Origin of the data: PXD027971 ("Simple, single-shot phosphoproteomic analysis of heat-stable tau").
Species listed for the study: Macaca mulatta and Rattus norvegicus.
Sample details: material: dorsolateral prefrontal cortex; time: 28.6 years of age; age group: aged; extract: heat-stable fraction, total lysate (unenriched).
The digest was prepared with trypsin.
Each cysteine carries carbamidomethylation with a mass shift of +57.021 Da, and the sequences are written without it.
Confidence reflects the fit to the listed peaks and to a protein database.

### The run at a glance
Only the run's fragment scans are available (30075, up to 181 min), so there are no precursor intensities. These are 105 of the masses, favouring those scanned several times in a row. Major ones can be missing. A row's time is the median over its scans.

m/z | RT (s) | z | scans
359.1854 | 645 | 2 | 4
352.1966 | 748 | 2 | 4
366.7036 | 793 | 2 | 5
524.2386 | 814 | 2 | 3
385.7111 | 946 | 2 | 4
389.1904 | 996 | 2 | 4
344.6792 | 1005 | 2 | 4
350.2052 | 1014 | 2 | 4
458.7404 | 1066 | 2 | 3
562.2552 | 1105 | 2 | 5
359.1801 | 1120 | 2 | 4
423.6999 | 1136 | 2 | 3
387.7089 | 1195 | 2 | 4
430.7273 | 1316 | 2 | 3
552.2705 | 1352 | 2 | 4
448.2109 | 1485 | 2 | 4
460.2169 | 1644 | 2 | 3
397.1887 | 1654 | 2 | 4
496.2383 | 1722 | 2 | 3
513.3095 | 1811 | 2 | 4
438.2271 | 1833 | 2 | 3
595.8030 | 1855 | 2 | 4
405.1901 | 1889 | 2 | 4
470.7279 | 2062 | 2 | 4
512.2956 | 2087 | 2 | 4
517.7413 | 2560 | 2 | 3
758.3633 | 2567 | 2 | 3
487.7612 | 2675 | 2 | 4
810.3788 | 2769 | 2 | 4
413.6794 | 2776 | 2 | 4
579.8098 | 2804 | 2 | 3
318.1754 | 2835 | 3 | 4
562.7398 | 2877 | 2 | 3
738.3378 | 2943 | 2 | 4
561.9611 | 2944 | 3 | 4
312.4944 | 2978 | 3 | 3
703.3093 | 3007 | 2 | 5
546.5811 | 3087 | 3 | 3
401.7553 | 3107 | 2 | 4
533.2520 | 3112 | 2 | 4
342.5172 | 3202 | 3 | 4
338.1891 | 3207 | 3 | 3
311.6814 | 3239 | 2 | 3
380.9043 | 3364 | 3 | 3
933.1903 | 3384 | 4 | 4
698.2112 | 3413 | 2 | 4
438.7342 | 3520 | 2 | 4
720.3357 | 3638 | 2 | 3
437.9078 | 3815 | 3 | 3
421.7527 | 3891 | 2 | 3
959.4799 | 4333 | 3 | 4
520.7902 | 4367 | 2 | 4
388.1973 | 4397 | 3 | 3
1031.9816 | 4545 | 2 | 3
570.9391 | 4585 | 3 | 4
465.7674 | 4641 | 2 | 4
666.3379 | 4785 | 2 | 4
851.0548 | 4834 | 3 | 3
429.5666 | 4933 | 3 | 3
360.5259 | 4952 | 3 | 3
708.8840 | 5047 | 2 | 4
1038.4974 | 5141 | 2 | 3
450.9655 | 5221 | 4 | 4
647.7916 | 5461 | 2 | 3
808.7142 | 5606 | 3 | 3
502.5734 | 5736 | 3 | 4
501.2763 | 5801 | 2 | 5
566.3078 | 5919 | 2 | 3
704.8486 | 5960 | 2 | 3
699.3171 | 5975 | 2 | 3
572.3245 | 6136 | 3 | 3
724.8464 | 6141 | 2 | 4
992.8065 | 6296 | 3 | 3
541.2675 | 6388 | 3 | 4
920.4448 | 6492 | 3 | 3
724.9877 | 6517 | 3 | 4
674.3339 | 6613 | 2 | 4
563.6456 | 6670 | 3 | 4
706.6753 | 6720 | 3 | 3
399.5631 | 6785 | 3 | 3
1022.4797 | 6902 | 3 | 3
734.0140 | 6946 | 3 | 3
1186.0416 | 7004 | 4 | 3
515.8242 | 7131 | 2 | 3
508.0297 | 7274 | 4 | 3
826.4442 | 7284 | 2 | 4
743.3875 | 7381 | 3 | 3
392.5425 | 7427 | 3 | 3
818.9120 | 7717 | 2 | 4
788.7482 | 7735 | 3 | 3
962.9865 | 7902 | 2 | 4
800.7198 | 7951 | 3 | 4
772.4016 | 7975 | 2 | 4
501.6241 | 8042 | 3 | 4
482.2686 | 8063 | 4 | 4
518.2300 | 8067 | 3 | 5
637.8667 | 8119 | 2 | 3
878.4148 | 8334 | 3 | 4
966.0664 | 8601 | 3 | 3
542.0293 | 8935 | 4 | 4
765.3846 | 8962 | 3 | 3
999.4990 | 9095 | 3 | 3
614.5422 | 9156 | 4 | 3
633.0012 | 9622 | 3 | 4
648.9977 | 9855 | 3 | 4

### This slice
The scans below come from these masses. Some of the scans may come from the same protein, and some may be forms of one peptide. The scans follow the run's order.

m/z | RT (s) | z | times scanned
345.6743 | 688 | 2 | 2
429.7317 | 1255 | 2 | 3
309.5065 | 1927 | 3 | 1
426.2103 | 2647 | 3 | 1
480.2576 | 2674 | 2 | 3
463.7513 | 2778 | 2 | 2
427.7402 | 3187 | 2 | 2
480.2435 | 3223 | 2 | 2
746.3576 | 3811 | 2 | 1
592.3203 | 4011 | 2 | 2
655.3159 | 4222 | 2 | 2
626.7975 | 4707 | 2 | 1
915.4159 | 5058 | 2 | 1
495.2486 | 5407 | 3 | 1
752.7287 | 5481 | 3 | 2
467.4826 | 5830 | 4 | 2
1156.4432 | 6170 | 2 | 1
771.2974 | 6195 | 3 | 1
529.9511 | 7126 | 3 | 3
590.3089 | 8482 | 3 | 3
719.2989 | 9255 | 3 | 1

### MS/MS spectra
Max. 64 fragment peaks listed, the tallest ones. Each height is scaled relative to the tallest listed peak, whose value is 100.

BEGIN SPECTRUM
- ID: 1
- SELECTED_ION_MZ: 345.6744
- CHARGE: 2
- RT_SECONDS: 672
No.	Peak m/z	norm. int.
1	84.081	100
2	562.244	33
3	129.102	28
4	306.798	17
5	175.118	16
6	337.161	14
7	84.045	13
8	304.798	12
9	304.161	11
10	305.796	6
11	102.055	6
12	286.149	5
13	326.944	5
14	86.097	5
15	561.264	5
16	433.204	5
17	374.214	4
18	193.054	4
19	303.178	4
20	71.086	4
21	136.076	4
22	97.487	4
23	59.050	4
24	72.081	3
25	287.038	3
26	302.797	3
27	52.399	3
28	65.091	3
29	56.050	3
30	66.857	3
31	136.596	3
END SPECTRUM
Leading candidate: KAASEAN (60%); else anything else (40%)
Source protein: Olfactory receptor (EGK_06202, G7ND87), if the peptide is right
Labelled peaks: [(84.045, "Imm-E-H2O"), (84.081, "Imm-K-NH3"), (102.055, "Imm-E"), (337.161, "prec-NH3++"), (562.244, "y6")]

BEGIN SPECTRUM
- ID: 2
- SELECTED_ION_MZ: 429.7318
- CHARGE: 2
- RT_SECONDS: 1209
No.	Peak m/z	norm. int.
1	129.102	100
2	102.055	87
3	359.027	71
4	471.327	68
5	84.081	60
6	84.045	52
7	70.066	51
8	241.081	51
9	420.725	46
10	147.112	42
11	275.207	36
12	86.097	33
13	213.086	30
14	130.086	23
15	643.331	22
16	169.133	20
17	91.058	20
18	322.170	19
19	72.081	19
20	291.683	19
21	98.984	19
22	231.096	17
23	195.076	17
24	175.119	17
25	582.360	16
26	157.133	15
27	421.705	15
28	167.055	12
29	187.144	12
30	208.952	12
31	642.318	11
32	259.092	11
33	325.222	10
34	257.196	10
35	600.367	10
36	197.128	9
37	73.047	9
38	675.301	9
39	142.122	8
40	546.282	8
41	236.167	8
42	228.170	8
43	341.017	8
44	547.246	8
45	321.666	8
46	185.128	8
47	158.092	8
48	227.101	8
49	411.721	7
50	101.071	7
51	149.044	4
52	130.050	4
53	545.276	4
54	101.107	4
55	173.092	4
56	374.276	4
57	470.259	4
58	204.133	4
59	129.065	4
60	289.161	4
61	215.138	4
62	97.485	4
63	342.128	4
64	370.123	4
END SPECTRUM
Leading candidate: EEEPVKK (99%)
Source protein: Heterogeneous nuclear ribonucleoprotein D0 (HNRNPD, F7AVH8)
Labelled peaks: [(70.066, "Imm-P"), (72.081, "Imm-V"), (84.045, "Imm-E-H2O"), (84.081, "Imm-K-NH3"), (101.107, "Imm-K"), (102.055, "a1"), (129.102, "y1-H2O"), (130.086, "y1-NH3"), (147.112, "y1"), (169.133, "int PV-CO"), (197.128, "int PV"), (227.101, "int EP"), (228.170, "int VK"), (231.096, "a2"), (236.167, "y4++"), (241.081, "b2-H2O"), (257.196, "y2-H2O"), (259.092, "b2"), (275.207, "y2"), (291.683, "y5-H2O++"), (325.222, "int PVK"), (370.123, "b3-H2O"), (374.276, "y3"), (420.725, "prec-H2O++"), (471.327, "y4"), (582.360, "y5-H2O"), (600.367, "y5")]

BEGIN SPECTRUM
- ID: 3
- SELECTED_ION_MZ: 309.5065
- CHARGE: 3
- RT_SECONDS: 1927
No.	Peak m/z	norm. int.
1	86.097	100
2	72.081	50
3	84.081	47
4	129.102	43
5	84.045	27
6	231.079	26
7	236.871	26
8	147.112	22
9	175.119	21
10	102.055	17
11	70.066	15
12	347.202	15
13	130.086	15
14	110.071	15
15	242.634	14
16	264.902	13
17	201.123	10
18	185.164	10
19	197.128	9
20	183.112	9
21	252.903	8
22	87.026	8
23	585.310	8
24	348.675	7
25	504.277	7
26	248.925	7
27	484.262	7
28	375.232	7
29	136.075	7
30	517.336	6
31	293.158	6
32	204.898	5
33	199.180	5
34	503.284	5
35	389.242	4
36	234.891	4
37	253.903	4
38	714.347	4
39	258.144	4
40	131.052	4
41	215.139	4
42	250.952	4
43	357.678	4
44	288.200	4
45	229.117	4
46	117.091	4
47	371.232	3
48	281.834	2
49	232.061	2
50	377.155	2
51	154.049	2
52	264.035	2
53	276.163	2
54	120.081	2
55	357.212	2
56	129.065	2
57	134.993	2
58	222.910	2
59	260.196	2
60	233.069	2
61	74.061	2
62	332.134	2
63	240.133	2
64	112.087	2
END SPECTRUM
Leading candidate: LVETHATR (99%)
Source protein: Amyloid beta precursor like protein 1 (APLP1, I2CTB2)
Labelled peaks: [(72.081, "Imm-V"), (74.061, "Imm-T"), (84.045, "Imm-E-H2O"), (86.097, "Imm-L/I"), (102.055, "Imm-E"), (110.071, "Imm-H"), (112.087, "Imm-R-NH3"), (175.119, "y1"), (185.164, "a2"), (242.634, "y4++"), (276.163, "y2"), (293.158, "y5++"), (347.202, "y3"), (348.675, "y6-H2O++"), (357.678, "y6++"), (484.262, "y4"), (585.310, "y5"), (714.347, "y6")]

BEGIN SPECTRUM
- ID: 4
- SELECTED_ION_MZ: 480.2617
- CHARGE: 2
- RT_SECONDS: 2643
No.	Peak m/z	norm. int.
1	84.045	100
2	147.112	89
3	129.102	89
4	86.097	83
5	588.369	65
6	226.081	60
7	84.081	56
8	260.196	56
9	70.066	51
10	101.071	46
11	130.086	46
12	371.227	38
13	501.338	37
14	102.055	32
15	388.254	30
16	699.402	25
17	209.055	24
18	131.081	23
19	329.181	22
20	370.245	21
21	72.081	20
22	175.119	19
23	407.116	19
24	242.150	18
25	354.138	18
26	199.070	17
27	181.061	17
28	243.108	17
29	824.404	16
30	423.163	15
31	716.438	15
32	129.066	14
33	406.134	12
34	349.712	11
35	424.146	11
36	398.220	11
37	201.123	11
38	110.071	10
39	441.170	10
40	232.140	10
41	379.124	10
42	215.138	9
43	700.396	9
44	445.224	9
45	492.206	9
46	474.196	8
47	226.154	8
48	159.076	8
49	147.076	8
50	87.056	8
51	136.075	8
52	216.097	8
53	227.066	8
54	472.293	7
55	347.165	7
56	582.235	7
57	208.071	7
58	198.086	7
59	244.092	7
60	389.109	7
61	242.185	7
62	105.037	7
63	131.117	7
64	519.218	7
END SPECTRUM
Leading candidate: ENQSLQIK (99%)
Source protein: Early endosome antigen 1 (EEA1, A0A5F7ZEM7)
Labelled peaks: [(84.045, "Imm-E-H2O"), (84.081, "Imm-K-NH3"), (86.097, "Imm-L/I"), (87.056, "Imm-N"), (101.071, "Imm-Q"), (102.055, "a1"), (129.102, "y1-H2O"), (130.086, "y1-NH3"), (147.112, "y1"), (201.123, "int SL"), (216.097, "a2"), (226.081, "b2-H2O"), (227.066, "b2-NH3"), (242.150, "int LQ"), (242.185, "y2-H2O"), (243.108, "int NQ"), (244.092, "b2"), (260.196, "y2"), (329.181, "int QSL"), (349.712, "y6-H2O++"), (354.138, "b3-H2O"), (370.245, "y3-H2O"), (371.227, "y3-NH3"), (388.254, "y3"), (441.170, "b4-H2O"), (501.338, "y4"), (588.369, "y5"), (699.402, "y6-NH3")]

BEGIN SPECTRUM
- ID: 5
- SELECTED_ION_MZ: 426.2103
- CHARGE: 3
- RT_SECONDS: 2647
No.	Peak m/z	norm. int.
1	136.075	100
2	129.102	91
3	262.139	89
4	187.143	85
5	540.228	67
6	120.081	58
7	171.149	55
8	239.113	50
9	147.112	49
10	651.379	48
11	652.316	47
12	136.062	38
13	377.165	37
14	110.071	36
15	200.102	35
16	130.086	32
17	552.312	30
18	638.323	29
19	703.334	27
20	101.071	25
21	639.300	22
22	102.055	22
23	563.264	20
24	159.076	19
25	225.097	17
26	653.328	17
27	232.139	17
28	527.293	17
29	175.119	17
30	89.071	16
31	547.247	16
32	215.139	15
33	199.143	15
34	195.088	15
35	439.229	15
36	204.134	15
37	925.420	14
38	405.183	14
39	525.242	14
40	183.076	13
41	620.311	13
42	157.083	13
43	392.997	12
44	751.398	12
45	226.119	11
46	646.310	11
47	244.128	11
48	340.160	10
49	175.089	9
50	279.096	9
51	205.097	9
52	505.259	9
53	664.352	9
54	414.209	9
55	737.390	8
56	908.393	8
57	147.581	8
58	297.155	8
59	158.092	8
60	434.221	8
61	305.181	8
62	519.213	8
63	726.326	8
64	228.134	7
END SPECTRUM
Leading candidate: ITHTGQVYDDK (99%)
Source protein: NADH dehydrogenase [ubiquinone] iron-sulfur protein 6, mitochondrial (EGK_16330, A0A8J8XJQ3)
Labelled peaks: [(101.071, "Imm-Q"), (110.071, "Imm-H"), (129.102, "y1-H2O"), (130.086, "y1-NH3"), (136.075, "Imm-Y"), (147.112, "y1"), (187.143, "a2"), (215.139, "b2"), (244.128, "y2-H2O"), (262.139, "y2"), (340.160, "int THT"), (377.165, "y3"), (540.228, "y4"), (620.311, "b6-H2O"), (638.323, "b6"), (639.300, "y5"), (737.390, "b7"), (908.393, "y8-NH3"), (925.420, "y8")]

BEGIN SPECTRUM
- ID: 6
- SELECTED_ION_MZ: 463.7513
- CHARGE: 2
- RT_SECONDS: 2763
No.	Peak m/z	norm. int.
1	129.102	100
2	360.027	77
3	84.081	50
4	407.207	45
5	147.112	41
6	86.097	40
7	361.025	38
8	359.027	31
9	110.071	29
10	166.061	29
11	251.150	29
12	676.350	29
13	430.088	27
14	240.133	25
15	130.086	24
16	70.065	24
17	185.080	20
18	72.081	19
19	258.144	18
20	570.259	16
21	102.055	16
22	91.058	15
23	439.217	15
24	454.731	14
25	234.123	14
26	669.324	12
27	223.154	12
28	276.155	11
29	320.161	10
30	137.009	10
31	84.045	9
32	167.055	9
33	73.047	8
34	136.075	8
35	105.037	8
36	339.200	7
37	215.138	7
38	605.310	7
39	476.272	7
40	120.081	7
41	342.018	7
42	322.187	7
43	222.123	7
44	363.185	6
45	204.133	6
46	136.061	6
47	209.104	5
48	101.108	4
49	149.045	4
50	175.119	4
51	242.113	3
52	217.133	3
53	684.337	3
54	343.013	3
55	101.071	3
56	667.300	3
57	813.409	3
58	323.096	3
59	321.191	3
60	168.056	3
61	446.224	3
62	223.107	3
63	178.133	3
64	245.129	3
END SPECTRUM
Leading candidate: IHAELSEK (99%)
Source protein: Early endosome antigen 1 (EEA1, A0A5F7ZEM7)
Labelled peaks: [(84.045, "Imm-E-H2O"), (84.081, "Imm-K-NH3"), (86.097, "Imm-L/I"), (101.108, "Imm-K"), (102.055, "Imm-E"), (110.071, "Imm-H"), (129.102, "y1-H2O"), (130.086, "y1-NH3"), (147.112, "y1"), (223.154, "a2"), (251.150, "b2"), (258.144, "y2-H2O"), (276.155, "y2"), (322.187, "b3"), (363.185, "y3"), (407.207, "y7++"), (476.272, "y4"), (605.310, "y5"), (676.350, "y6"), (813.409, "y7")]

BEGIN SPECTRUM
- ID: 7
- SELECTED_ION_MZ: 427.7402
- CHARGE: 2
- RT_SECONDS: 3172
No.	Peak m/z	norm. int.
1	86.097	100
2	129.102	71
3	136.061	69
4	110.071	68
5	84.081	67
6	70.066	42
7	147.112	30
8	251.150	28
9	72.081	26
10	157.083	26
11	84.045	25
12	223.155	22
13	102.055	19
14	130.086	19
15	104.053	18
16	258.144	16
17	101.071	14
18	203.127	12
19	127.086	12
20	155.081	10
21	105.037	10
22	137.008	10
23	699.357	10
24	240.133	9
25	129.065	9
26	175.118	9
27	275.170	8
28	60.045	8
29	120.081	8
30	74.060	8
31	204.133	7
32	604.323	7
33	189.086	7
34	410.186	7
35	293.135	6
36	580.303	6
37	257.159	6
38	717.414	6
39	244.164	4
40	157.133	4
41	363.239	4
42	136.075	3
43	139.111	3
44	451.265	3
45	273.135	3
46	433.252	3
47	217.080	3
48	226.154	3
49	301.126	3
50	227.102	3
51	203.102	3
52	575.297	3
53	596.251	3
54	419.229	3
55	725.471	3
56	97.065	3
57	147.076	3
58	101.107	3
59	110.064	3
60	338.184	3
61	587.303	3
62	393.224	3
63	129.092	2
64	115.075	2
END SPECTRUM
Leading candidate: HLSLEQK (99%)
Source protein: Early endosome antigen 1 (EEA1, A0A5F7ZEM7)
Labelled peaks: [(60.045, "Imm-S"), (84.045, "Imm-E-H2O"), (84.081, "Imm-K-NH3"), (86.097, "Imm-L/I"), (101.071, "Imm-Q"), (101.107, "Imm-K"), (102.055, "Imm-E"), (110.071, "Imm-H"), (129.102, "y1-H2O"), (130.086, "y1-NH3"), (147.112, "y1"), (223.155, "a2"), (251.150, "b2"), (257.159, "y2-H2O"), (258.144, "y2-NH3"), (275.170, "y2"), (338.184, "b3"), (419.229, "prec-NH3++"), (433.252, "b4-H2O"), (451.265, "b4"), (580.303, "b5"), (587.303, "y5-NH3"), (604.323, "y5"), (717.414, "y6")]

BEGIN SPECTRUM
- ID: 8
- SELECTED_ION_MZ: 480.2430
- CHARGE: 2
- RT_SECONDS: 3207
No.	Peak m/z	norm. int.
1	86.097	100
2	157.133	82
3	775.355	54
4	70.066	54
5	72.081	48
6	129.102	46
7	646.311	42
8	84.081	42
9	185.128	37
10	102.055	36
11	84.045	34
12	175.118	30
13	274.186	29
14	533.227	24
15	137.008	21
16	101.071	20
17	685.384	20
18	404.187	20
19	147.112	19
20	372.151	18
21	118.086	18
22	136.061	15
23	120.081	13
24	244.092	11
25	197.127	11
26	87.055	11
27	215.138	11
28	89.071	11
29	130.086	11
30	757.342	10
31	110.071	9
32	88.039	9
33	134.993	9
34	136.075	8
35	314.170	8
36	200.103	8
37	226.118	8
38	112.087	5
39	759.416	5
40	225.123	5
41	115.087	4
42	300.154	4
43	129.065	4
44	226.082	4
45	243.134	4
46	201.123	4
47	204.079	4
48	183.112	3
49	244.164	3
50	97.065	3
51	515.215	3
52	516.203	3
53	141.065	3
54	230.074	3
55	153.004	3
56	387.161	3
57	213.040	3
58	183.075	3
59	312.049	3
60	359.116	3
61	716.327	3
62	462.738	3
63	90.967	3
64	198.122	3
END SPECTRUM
Leading candidate: ALELENDR (99%)
Source protein: Lamin-B2 (LMNB2, A0A5F8A330)
Labelled peaks: [(84.045, "Imm-E-H2O"), (86.097, "Imm-L/I"), (87.055, "Imm-N"), (88.039, "Imm-D"), (102.055, "Imm-E"), (112.087, "Imm-R-NH3"), (157.133, "a2"), (175.118, "y1"), (185.128, "b2"), (314.170, "b3"), (359.116, "int END"), (387.161, "y3-NH3"), (404.187, "y3"), (515.215, "y4-H2O"), (516.203, "y4-NH3"), (533.227, "y4"), (646.311, "y5"), (757.342, "y6-H2O"), (775.355, "y6")]

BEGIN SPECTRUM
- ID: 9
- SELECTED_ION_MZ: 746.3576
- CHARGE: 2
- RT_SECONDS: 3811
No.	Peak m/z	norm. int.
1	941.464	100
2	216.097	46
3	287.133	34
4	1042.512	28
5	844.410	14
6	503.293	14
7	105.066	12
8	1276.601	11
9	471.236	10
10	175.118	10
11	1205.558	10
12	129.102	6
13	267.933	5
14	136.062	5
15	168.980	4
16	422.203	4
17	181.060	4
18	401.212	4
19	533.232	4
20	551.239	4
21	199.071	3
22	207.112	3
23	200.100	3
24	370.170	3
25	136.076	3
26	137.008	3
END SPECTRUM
Leading candidate: SQAYTPPEDLQSR (99%)
Source protein: Large ribosomal subunit protein mL50 (MRPL50, F7HT84)
Labelled peaks: [(136.076, "Imm-Y"), (175.118, "y1"), (199.071, "b2-NH3"), (200.100, "int QA"), (216.097, "b2"), (287.133, "b3"), (471.236, "y8++"), (503.293, "y4"), (533.232, "b5-H2O"), (551.239, "b5"), (844.410, "y7"), (941.464, "y8"), (1042.512, "y9"), (1276.601, "y11")]

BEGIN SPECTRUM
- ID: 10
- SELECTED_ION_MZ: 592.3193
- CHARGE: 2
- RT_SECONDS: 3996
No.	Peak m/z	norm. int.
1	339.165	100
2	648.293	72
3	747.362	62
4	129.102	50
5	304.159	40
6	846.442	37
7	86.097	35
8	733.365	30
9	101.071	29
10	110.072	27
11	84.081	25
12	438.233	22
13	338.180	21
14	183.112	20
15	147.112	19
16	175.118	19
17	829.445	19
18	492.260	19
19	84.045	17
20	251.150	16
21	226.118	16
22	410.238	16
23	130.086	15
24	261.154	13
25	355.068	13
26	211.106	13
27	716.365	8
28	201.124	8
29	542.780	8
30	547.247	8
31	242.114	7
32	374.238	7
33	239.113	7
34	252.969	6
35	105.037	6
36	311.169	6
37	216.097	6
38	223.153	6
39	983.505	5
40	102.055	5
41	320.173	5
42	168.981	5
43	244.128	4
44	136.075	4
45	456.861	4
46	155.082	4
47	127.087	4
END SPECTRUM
Leading candidate: VTHLTEELNK (99%)
Source protein: Early endosome antigen 1 (EEA1, A0A5F7ZEM7)
Labelled peaks: [(84.045, "Imm-E-H2O"), (84.081, "Imm-K-NH3"), (86.097, "Imm-L/I"), (102.055, "Imm-E"), (110.072, "Imm-H"), (129.102, "y1-H2O"), (130.086, "y1-NH3"), (147.112, "y1"), (183.112, "b2-H2O"), (201.124, "b2"), (244.128, "y2-NH3"), (261.154, "y2"), (320.173, "b3-H2O"), (338.180, "b3"), (374.238, "y3"), (492.260, "y8++"), (542.780, "y9++"), (733.365, "y6"), (846.442, "y7"), (983.505, "y8")]

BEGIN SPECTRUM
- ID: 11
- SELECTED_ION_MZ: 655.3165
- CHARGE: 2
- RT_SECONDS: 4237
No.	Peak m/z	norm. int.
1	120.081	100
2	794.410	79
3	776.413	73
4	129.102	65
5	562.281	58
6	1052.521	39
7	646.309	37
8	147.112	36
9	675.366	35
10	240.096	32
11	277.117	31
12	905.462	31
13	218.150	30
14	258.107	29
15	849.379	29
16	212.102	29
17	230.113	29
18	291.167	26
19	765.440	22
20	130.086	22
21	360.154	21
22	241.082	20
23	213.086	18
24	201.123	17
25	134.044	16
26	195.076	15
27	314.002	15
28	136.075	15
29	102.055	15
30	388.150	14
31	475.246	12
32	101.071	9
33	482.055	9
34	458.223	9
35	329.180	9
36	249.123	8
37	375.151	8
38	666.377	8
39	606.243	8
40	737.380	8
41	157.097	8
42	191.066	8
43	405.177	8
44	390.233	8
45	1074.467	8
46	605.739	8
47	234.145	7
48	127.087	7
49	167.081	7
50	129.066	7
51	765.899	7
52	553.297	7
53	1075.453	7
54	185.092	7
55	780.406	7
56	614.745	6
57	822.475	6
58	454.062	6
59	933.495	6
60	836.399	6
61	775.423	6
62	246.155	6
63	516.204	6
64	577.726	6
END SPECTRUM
Leading candidate: QEFETLSQEAK (99%)
Source protein: Early endosome antigen 1 (EEA1, A0A5F7ZEM7)
Labelled peaks: [(101.071, "a1"), (102.055, "Imm-E"), (120.081, "Imm-F"), (129.102, "y1-H2O"), (130.086, "y1-NH3"), (147.112, "y1"), (201.123, "y2-NH3"), (218.150, "y2"), (230.113, "a2"), (240.096, "b2-H2O"), (241.082, "b2-NH3"), (249.123, "int EF-CO"), (258.107, "b2"), (277.117, "int EF"), (329.180, "y3-H2O"), (388.150, "b3-NH3"), (405.177, "b3"), (458.223, "y4-NH3"), (475.246, "y4"), (516.204, "b4-H2O"), (562.281, "y5"), (646.309, "prec-H2O++"), (675.366, "y6"), (776.413, "y7"), (905.462, "y8"), (1052.521, "y9"), (1074.467, "b9-H2O"), (1075.453, "b9-NH3")]

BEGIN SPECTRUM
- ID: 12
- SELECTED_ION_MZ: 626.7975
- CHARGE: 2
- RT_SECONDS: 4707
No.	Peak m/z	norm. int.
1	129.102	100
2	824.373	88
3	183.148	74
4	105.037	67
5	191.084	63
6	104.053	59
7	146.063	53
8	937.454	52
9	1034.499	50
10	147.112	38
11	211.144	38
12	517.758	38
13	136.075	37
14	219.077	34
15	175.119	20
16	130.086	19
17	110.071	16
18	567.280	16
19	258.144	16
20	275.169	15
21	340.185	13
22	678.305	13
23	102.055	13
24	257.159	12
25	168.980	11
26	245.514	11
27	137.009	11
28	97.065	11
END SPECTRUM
Leading candidate: MSPLEQYEQK (99%)
Source protein: Amyloid beta precursor like protein 1 (APLP1, I2CTB2)
Labelled peaks: [(102.055, "Imm-E"), (104.053, "Imm-M"), (129.102, "y1-H2O"), (130.086, "y1-NH3"), (136.075, "Imm-Y"), (147.112, "y1"), (183.148, "int PL-CO"), (191.084, "a2"), (211.144, "int PL"), (219.077, "b2"), (257.159, "y2-H2O"), (258.144, "y2-NH3"), (275.169, "y2"), (340.185, "int PLE"), (517.758, "y8++"), (567.280, "y4"), (678.305, "y5-NH3"), (824.373, "y6"), (937.454, "y7"), (1034.499, "y8")]

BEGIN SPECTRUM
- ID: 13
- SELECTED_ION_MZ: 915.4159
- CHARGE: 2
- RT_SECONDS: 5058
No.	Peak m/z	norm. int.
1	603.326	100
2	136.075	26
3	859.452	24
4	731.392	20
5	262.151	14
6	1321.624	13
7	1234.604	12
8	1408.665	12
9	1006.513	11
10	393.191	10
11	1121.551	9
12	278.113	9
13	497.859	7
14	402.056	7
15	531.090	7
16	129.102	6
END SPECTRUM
Leading candidate: GSYNSSNNFQQPLMSR (99%)
Source protein: G protein-coupled receptor 158 (GPR158, F7H1N3)
Labelled peaks: [(136.075, "Imm-Y"), (262.151, "y2"), (278.113, "int YN"), (393.191, "y3"), (603.326, "y5"), (731.392, "y6"), (859.452, "y7"), (1006.513, "y8"), (1234.604, "y10"), (1321.624, "y11"), (1408.665, "y12")]

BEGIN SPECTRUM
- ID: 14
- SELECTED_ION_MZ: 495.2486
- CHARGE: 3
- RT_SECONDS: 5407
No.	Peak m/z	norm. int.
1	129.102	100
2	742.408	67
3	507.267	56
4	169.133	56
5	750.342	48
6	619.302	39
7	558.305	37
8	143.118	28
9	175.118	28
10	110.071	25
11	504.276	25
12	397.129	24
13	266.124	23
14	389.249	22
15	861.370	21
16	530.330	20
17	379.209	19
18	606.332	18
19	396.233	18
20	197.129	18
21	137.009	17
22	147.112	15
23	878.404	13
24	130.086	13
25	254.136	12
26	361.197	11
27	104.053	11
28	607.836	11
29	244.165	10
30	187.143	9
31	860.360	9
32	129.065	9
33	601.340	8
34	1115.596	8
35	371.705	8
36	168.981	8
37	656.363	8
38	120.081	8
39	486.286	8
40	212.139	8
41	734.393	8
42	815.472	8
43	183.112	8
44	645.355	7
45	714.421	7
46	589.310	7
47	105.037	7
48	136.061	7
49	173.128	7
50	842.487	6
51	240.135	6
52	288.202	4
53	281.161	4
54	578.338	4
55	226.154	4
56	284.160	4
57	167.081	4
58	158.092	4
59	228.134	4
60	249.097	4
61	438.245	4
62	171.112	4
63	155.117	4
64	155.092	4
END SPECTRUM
Leading candidate: HQLQVQMDDTLR (99%)
Source protein: Early endosome antigen 1 (EEA1, A0A5F7ZEM7)
Labelled peaks: [(104.053, "Imm-M"), (110.071, "Imm-H"), (158.092, "y1-NH3"), (175.118, "y1"), (249.097, "b2-NH3"), (254.136, "b4++"), (266.124, "b2"), (288.202, "y2"), (361.197, "b3-H2O"), (379.209, "b3"), (389.249, "y3"), (504.276, "y4"), (507.267, "b4"), (578.338, "a5"), (589.310, "b5-NH3"), (606.332, "b5"), (619.302, "y5"), (734.393, "b6"), (750.342, "y6"), (861.370, "y7-NH3"), (878.404, "y7")]

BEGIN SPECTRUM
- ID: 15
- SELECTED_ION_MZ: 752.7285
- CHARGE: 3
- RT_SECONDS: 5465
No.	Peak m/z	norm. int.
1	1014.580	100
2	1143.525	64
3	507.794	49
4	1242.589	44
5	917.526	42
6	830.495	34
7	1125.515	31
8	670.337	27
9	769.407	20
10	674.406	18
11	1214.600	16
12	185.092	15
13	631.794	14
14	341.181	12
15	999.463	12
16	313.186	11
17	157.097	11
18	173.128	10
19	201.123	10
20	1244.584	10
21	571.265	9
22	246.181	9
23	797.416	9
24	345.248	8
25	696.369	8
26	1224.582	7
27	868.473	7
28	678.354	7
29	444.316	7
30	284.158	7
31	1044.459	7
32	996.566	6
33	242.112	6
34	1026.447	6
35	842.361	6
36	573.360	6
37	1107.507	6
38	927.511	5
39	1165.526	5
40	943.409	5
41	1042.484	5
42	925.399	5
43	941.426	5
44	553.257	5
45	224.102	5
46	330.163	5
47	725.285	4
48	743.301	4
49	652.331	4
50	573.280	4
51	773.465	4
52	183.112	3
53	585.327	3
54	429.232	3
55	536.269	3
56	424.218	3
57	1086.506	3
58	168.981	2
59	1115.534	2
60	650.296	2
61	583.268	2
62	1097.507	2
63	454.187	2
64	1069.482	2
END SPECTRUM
Leading candidate: VTTVASHTSDSGVPSGVTEVVVK (99%)
Source protein: Clusterin (CLU, A0A5F7ZJ02)
Labelled peaks: [(157.097, "int GV"), (173.128, "y3++"), (183.112, "b2-H2O"), (185.092, "int PS"), (201.123, "b2"), (224.102, "int PSG-H2O"), (242.112, "int PSG"), (246.181, "y2"), (284.158, "b3-H2O"), (330.163, "int VTE"), (341.181, "int SGVP"), (345.248, "y3"), (429.232, "int VTEV"), (444.316, "y4"), (507.794, "y10++"), (573.360, "y5"), (674.406, "y6"), (678.354, "b7-H2O"), (696.369, "b7"), (773.465, "y7"), (797.416, "b8"), (830.495, "y8"), (917.526, "y9"), (996.566, "y10-H2O"), (999.463, "b10"), (1014.580, "y10"), (1086.506, "b11"), (1115.534, "a12"), (1125.515, "b12-H2O"), (1143.525, "b12"), (1214.600, "a13"), (1224.582, "b13-H2O"), (1242.589, "b13")]

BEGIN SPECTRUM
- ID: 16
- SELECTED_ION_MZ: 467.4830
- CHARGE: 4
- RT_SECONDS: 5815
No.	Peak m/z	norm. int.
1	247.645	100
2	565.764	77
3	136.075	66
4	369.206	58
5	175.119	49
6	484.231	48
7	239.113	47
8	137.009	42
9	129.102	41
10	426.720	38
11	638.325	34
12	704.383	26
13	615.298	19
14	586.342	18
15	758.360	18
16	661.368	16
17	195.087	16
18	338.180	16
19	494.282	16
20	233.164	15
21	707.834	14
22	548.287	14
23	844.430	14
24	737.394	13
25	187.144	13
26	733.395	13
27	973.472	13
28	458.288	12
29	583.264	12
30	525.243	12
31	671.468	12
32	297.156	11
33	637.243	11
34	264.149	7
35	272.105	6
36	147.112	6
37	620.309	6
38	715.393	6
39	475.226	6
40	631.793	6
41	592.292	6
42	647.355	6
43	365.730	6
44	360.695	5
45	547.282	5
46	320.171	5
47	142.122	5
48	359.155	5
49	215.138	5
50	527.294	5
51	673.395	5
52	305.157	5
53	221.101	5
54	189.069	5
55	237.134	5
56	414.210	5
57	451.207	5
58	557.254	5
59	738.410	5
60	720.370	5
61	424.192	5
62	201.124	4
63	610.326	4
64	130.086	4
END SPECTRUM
Compared with scan 5, the neutral mass is about 590.29 Da heavier. The peaks in common include scan 5's b2, b6 and b7.
Leading candidate: ITHTGQVYDDKDYRR (99%)
Source protein: NADH dehydrogenase [ubiquinone] iron-sulfur protein 6, mitochondrial (EGK_16330, A0A8J8XJQ3)
Labelled peaks: [(136.075, "Imm-Y"), (175.119, "y1"), (187.144, "a2"), (215.138, "b2"), (221.101, "int TH-H2O"), (239.113, "int TH"), (247.645, "y3++"), (305.157, "y4++"), (320.171, "int YR"), (359.155, "int DDK"), (424.192, "int HTGQ"), (426.720, "y6++"), (475.226, "y7-H2O++"), (484.231, "y7++"), (494.282, "y3"), (565.764, "b10++"), (610.326, "a6"), (615.298, "y9++"), (620.309, "b6-H2O"), (638.325, "b6"), (707.834, "y11++"), (720.370, "b7-NH3"), (737.394, "b7"), (758.360, "y12++")]

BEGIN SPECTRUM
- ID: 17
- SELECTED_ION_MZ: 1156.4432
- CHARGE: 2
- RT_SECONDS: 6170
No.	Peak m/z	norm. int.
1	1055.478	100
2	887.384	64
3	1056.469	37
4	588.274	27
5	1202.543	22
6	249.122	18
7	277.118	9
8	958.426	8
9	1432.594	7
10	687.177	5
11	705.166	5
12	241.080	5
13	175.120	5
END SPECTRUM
Leading candidate: FEEEDDDDDFPAPSDSYYR (90%)
Source protein: Synaptic vesicle glycoprotein 2A (SV2A, G7MGF6)
Labelled peaks: [(175.120, "y1"), (249.122, "a2"), (277.118, "b2"), (588.274, "y4"), (887.384, "y7"), (958.426, "y8"), (1055.478, "y9"), (1202.543, "y10"), (1432.594, "y12")]

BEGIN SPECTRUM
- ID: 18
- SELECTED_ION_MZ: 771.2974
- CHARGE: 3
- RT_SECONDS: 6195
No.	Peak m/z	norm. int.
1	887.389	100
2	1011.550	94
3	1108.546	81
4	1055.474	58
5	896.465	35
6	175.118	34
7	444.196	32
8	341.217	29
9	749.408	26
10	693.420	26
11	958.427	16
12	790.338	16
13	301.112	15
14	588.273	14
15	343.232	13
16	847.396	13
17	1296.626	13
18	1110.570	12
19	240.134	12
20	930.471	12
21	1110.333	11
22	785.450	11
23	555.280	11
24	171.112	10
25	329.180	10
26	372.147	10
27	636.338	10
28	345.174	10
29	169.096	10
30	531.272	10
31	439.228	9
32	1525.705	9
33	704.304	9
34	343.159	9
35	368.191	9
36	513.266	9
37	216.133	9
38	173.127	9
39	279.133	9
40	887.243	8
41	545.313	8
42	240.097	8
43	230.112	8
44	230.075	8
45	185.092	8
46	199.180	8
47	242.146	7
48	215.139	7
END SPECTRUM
Same neutral mass as scan 17, at another charge and at about the same time. Recurring here: that scan's y1, y4, y7, y8 and y9.
Leading candidate: FEEEDDDDDFPAPSDSYYR (90%)
Source protein: Synaptic vesicle glycoprotein 2A (SV2A, G7MGF6)
Labelled peaks: [(175.118, "y1"), (444.196, "y7++"), (588.273, "y4"), (790.338, "y6"), (887.389, "y7"), (958.427, "y8"), (1055.474, "y9"), (1110.333, "b9")]

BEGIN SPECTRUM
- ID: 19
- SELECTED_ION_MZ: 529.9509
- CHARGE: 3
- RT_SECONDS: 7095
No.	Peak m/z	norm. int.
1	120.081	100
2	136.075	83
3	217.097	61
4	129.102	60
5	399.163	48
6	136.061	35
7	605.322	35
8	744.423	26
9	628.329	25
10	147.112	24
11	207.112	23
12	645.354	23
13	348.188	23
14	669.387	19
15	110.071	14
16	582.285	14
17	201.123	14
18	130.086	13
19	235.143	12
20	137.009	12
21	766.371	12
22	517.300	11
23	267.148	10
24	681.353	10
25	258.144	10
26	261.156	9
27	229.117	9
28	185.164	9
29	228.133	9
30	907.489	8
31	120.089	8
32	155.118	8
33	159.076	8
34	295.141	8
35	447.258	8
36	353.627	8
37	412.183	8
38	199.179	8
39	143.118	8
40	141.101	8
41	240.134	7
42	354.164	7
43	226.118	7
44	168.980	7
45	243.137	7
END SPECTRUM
Leading candidate: GPQEVAVYVQELQK (50%); else GPQEVAVYVQEIQK (50%)
Mass alone cannot separate the I and L versions.
Source protein: Early endosome antigen 1 (EEA1, A0A5F7ZEM7)
Labelled peaks for the first candidate: [(129.102, "y1-H2O"), (130.086, "y1-NH3"), (136.075, "Imm-Y"), (147.112, "y1"), (258.144, "y2-NH3"), (412.183, "b4"), (517.300, "y4"), (582.285, "b6"), (628.329, "y5-NH3"), (645.354, "y5"), (681.353, "b7"), (744.423, "y6"), (907.489, "y7")]

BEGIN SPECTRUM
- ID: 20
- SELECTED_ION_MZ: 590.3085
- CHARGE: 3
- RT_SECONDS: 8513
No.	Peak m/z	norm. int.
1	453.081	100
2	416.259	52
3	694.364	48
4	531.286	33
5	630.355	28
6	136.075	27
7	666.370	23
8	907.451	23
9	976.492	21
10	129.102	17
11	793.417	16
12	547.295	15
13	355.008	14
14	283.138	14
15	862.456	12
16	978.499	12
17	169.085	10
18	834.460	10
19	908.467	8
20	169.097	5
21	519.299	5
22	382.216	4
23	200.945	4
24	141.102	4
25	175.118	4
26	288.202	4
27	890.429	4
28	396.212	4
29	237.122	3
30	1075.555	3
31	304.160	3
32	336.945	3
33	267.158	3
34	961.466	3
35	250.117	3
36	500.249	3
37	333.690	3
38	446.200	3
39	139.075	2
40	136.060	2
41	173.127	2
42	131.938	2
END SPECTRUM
Leading candidate: GRYGLFPANYVDLRQ (99%)
Source protein: Src substrate cortactin (CTTN, A0A1D5RDP4)
Labelled peaks: [(136.075, "Imm-Y"), (141.102, "int PA-CO"), (169.097, "int PA"), (283.138, "int PAN"), (396.212, "b7++"), (416.259, "y3"), (446.200, "int PANY"), (519.299, "a5"), (531.286, "y4"), (547.295, "b5"), (630.355, "y5"), (666.370, "a6"), (694.364, "b6"), (793.417, "y6"), (834.460, "a8"), (862.456, "b8"), (890.429, "y7-NH3"), (907.451, "y7"), (961.466, "y8-NH3"), (976.492, "b9"), (978.499, "y8"), (1075.555, "y9")]

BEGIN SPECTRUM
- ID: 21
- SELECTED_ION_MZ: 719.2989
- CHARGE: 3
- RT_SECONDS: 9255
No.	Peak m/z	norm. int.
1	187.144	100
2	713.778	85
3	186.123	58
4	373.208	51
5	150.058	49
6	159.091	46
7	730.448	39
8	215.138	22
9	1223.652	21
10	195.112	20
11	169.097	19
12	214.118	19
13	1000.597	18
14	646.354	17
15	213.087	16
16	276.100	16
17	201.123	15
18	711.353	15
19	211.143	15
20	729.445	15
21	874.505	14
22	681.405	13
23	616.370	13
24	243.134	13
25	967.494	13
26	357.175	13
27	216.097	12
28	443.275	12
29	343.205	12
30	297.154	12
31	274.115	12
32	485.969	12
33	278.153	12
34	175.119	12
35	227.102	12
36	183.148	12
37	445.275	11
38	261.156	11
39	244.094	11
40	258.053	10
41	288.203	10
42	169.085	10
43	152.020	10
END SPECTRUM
Leading candidate: not identified

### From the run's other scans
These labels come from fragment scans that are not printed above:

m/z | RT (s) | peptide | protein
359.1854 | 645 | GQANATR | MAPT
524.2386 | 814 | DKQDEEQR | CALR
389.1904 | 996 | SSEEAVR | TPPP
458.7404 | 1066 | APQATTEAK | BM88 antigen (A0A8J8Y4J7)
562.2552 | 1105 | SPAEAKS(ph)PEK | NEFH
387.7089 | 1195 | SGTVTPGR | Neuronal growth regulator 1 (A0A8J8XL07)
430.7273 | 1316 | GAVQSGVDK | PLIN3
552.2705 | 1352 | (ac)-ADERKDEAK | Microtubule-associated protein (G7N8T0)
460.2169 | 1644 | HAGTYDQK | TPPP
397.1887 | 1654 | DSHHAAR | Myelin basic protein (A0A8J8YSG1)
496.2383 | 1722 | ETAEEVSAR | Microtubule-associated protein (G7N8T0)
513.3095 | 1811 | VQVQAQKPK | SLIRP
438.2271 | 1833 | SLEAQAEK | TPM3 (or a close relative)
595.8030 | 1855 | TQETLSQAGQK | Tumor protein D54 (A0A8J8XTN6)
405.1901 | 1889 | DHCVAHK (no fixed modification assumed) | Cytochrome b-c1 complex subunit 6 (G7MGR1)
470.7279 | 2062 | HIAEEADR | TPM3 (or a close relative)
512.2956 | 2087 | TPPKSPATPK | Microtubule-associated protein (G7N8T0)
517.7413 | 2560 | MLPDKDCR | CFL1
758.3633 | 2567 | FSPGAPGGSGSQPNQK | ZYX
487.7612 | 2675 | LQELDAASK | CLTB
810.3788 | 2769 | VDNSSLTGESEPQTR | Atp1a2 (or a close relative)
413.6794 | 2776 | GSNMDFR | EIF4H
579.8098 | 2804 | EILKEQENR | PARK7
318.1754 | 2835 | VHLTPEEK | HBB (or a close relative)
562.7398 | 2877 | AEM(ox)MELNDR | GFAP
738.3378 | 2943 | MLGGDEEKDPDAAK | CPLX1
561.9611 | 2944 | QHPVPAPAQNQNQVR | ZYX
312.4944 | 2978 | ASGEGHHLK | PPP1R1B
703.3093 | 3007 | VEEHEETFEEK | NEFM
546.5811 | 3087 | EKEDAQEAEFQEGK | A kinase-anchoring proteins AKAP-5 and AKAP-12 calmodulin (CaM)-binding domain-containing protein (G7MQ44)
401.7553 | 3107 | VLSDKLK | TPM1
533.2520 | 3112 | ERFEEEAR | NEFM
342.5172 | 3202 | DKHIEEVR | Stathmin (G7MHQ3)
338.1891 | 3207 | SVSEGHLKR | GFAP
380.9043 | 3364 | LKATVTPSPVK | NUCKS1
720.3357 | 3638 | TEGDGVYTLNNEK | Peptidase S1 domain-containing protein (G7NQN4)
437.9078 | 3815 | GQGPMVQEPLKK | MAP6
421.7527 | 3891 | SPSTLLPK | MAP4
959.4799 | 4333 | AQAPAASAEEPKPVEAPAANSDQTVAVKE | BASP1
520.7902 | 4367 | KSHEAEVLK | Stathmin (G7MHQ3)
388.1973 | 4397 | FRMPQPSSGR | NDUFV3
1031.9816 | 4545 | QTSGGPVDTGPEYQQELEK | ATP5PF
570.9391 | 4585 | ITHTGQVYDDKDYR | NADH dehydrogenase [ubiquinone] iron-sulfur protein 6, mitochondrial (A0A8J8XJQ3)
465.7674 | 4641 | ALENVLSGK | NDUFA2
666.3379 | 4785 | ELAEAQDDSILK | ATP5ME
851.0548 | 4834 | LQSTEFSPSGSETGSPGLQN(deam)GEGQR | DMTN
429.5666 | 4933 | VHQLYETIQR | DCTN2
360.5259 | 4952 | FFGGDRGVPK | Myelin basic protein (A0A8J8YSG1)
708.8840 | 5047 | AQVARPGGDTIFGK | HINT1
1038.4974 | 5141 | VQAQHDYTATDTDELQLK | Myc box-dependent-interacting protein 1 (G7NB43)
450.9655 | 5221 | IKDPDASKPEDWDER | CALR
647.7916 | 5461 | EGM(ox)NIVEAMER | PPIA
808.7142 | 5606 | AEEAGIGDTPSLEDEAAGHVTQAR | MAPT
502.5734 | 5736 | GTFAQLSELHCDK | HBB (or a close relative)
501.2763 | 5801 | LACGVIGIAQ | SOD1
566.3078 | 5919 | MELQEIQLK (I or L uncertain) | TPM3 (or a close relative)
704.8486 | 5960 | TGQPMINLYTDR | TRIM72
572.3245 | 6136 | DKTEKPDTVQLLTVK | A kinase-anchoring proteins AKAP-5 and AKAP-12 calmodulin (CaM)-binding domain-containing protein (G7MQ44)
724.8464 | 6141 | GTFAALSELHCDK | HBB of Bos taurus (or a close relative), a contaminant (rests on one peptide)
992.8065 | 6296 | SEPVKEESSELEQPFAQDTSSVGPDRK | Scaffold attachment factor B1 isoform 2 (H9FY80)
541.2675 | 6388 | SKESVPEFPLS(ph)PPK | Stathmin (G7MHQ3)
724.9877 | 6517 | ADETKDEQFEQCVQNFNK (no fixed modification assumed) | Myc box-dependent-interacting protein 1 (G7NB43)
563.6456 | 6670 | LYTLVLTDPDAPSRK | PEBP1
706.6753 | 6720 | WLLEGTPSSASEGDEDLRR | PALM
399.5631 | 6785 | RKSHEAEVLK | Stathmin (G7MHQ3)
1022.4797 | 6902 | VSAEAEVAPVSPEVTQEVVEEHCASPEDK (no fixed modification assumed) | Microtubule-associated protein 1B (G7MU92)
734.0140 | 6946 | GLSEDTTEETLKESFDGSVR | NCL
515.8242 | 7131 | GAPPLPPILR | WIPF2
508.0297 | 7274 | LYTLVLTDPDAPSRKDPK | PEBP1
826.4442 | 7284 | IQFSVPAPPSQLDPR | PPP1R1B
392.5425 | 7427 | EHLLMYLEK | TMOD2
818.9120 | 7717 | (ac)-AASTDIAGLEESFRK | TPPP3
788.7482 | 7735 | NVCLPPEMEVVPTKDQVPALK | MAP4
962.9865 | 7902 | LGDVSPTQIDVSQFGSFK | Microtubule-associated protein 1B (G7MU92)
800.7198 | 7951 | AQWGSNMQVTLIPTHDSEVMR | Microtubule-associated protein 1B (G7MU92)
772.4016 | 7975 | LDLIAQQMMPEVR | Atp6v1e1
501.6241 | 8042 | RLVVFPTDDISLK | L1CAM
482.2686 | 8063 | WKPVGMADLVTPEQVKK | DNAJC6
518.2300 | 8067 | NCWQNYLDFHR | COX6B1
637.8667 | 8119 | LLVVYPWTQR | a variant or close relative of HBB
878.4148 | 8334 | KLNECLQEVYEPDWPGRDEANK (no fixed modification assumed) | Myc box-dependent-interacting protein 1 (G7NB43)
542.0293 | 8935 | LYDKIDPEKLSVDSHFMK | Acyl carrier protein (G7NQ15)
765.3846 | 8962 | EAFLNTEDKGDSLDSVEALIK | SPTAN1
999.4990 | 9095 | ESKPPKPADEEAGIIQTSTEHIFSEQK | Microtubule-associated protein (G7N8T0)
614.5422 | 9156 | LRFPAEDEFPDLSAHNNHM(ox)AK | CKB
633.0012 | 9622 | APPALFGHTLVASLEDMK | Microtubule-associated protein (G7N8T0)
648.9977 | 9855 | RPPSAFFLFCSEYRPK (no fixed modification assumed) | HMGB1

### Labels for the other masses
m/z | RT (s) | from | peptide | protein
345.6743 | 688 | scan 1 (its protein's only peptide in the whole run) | KAASEAN (uncertain) | Olfactory receptor (G7ND87), if the peptide is right (rests on one peptide)
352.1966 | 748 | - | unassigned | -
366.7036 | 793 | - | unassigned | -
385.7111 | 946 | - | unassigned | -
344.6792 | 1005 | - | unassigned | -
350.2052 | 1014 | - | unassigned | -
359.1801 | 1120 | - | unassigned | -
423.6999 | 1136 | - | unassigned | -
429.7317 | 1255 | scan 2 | EEEPVKK | HNRNPD
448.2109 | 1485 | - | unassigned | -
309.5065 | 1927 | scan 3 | LVETHATR | APLP1
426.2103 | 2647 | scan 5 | ITHTGQVYDDK | NADH dehydrogenase [ubiquinone] iron-sulfur protein 6, mitochondrial (A0A8J8XJQ3)
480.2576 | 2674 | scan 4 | ENQSLQIK | EEA1
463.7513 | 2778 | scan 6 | IHAELSEK | EEA1
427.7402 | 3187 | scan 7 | HLSLEQK | EEA1
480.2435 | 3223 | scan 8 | ALELENDR | LMNB2
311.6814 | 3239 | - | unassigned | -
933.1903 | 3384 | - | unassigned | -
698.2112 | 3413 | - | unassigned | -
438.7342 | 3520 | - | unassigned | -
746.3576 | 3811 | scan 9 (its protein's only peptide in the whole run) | SQAYTPPEDLQSR | MRPL50 (rests on one peptide)
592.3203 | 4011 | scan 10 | VTHLTEELNK | EEA1
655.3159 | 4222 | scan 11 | QEFETLSQEAK | EEA1
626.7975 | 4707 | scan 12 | MSPLEQYEQK | APLP1
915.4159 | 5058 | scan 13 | GSYNSSNNFQQPLMSR | GPR158
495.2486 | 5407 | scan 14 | HQLQVQMDDTLR | EEA1
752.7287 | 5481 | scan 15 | VTTVASHTSDSGVPSGVTEVVVK | CLU
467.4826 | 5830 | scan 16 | ITHTGQVYDDKDYRR | NADH dehydrogenase [ubiquinone] iron-sulfur protein 6, mitochondrial (A0A8J8XJQ3)
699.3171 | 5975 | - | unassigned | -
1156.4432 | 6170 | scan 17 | FEEEDDDDDFPAPSDSYYR | SV2A
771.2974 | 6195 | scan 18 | FEEEDDDDDFPAPSDSYYR | SV2A
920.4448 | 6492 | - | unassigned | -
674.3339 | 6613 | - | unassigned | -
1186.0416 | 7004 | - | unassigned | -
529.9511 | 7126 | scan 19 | GPQEVAVYVQELQK (I or L uncertain) | EEA1
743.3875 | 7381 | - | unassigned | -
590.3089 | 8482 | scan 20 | GRYGLFPANYVDLRQ | CTTN
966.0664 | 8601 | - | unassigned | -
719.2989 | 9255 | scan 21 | unassigned | -

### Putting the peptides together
- Scans 3 and 12: 2 peptides of Amyloid beta precursor like protein 1 (APLP1, I2CTB2). These scans cover residues 374-381 and 542-551 of its 652 residues.
- Scans 4, 6, 7, 10, 11, 14 and 19: 7 peptides of Early endosome antigen 1 (EEA1, A0A5F7ZEM7). These scans cover residues 235-244, 321-334, 405-412, 760-766, 856-866, 941-952 and 1375-1382 of its 1453 residues.
- Scans 5 and 16: 2 peptides of NADH dehydrogenase [ubiquinone] iron-sulfur protein 6, mitochondrial (EGK_16330, A0A8J8XJQ3). These scans cover residues 39-53 of its 124 residues.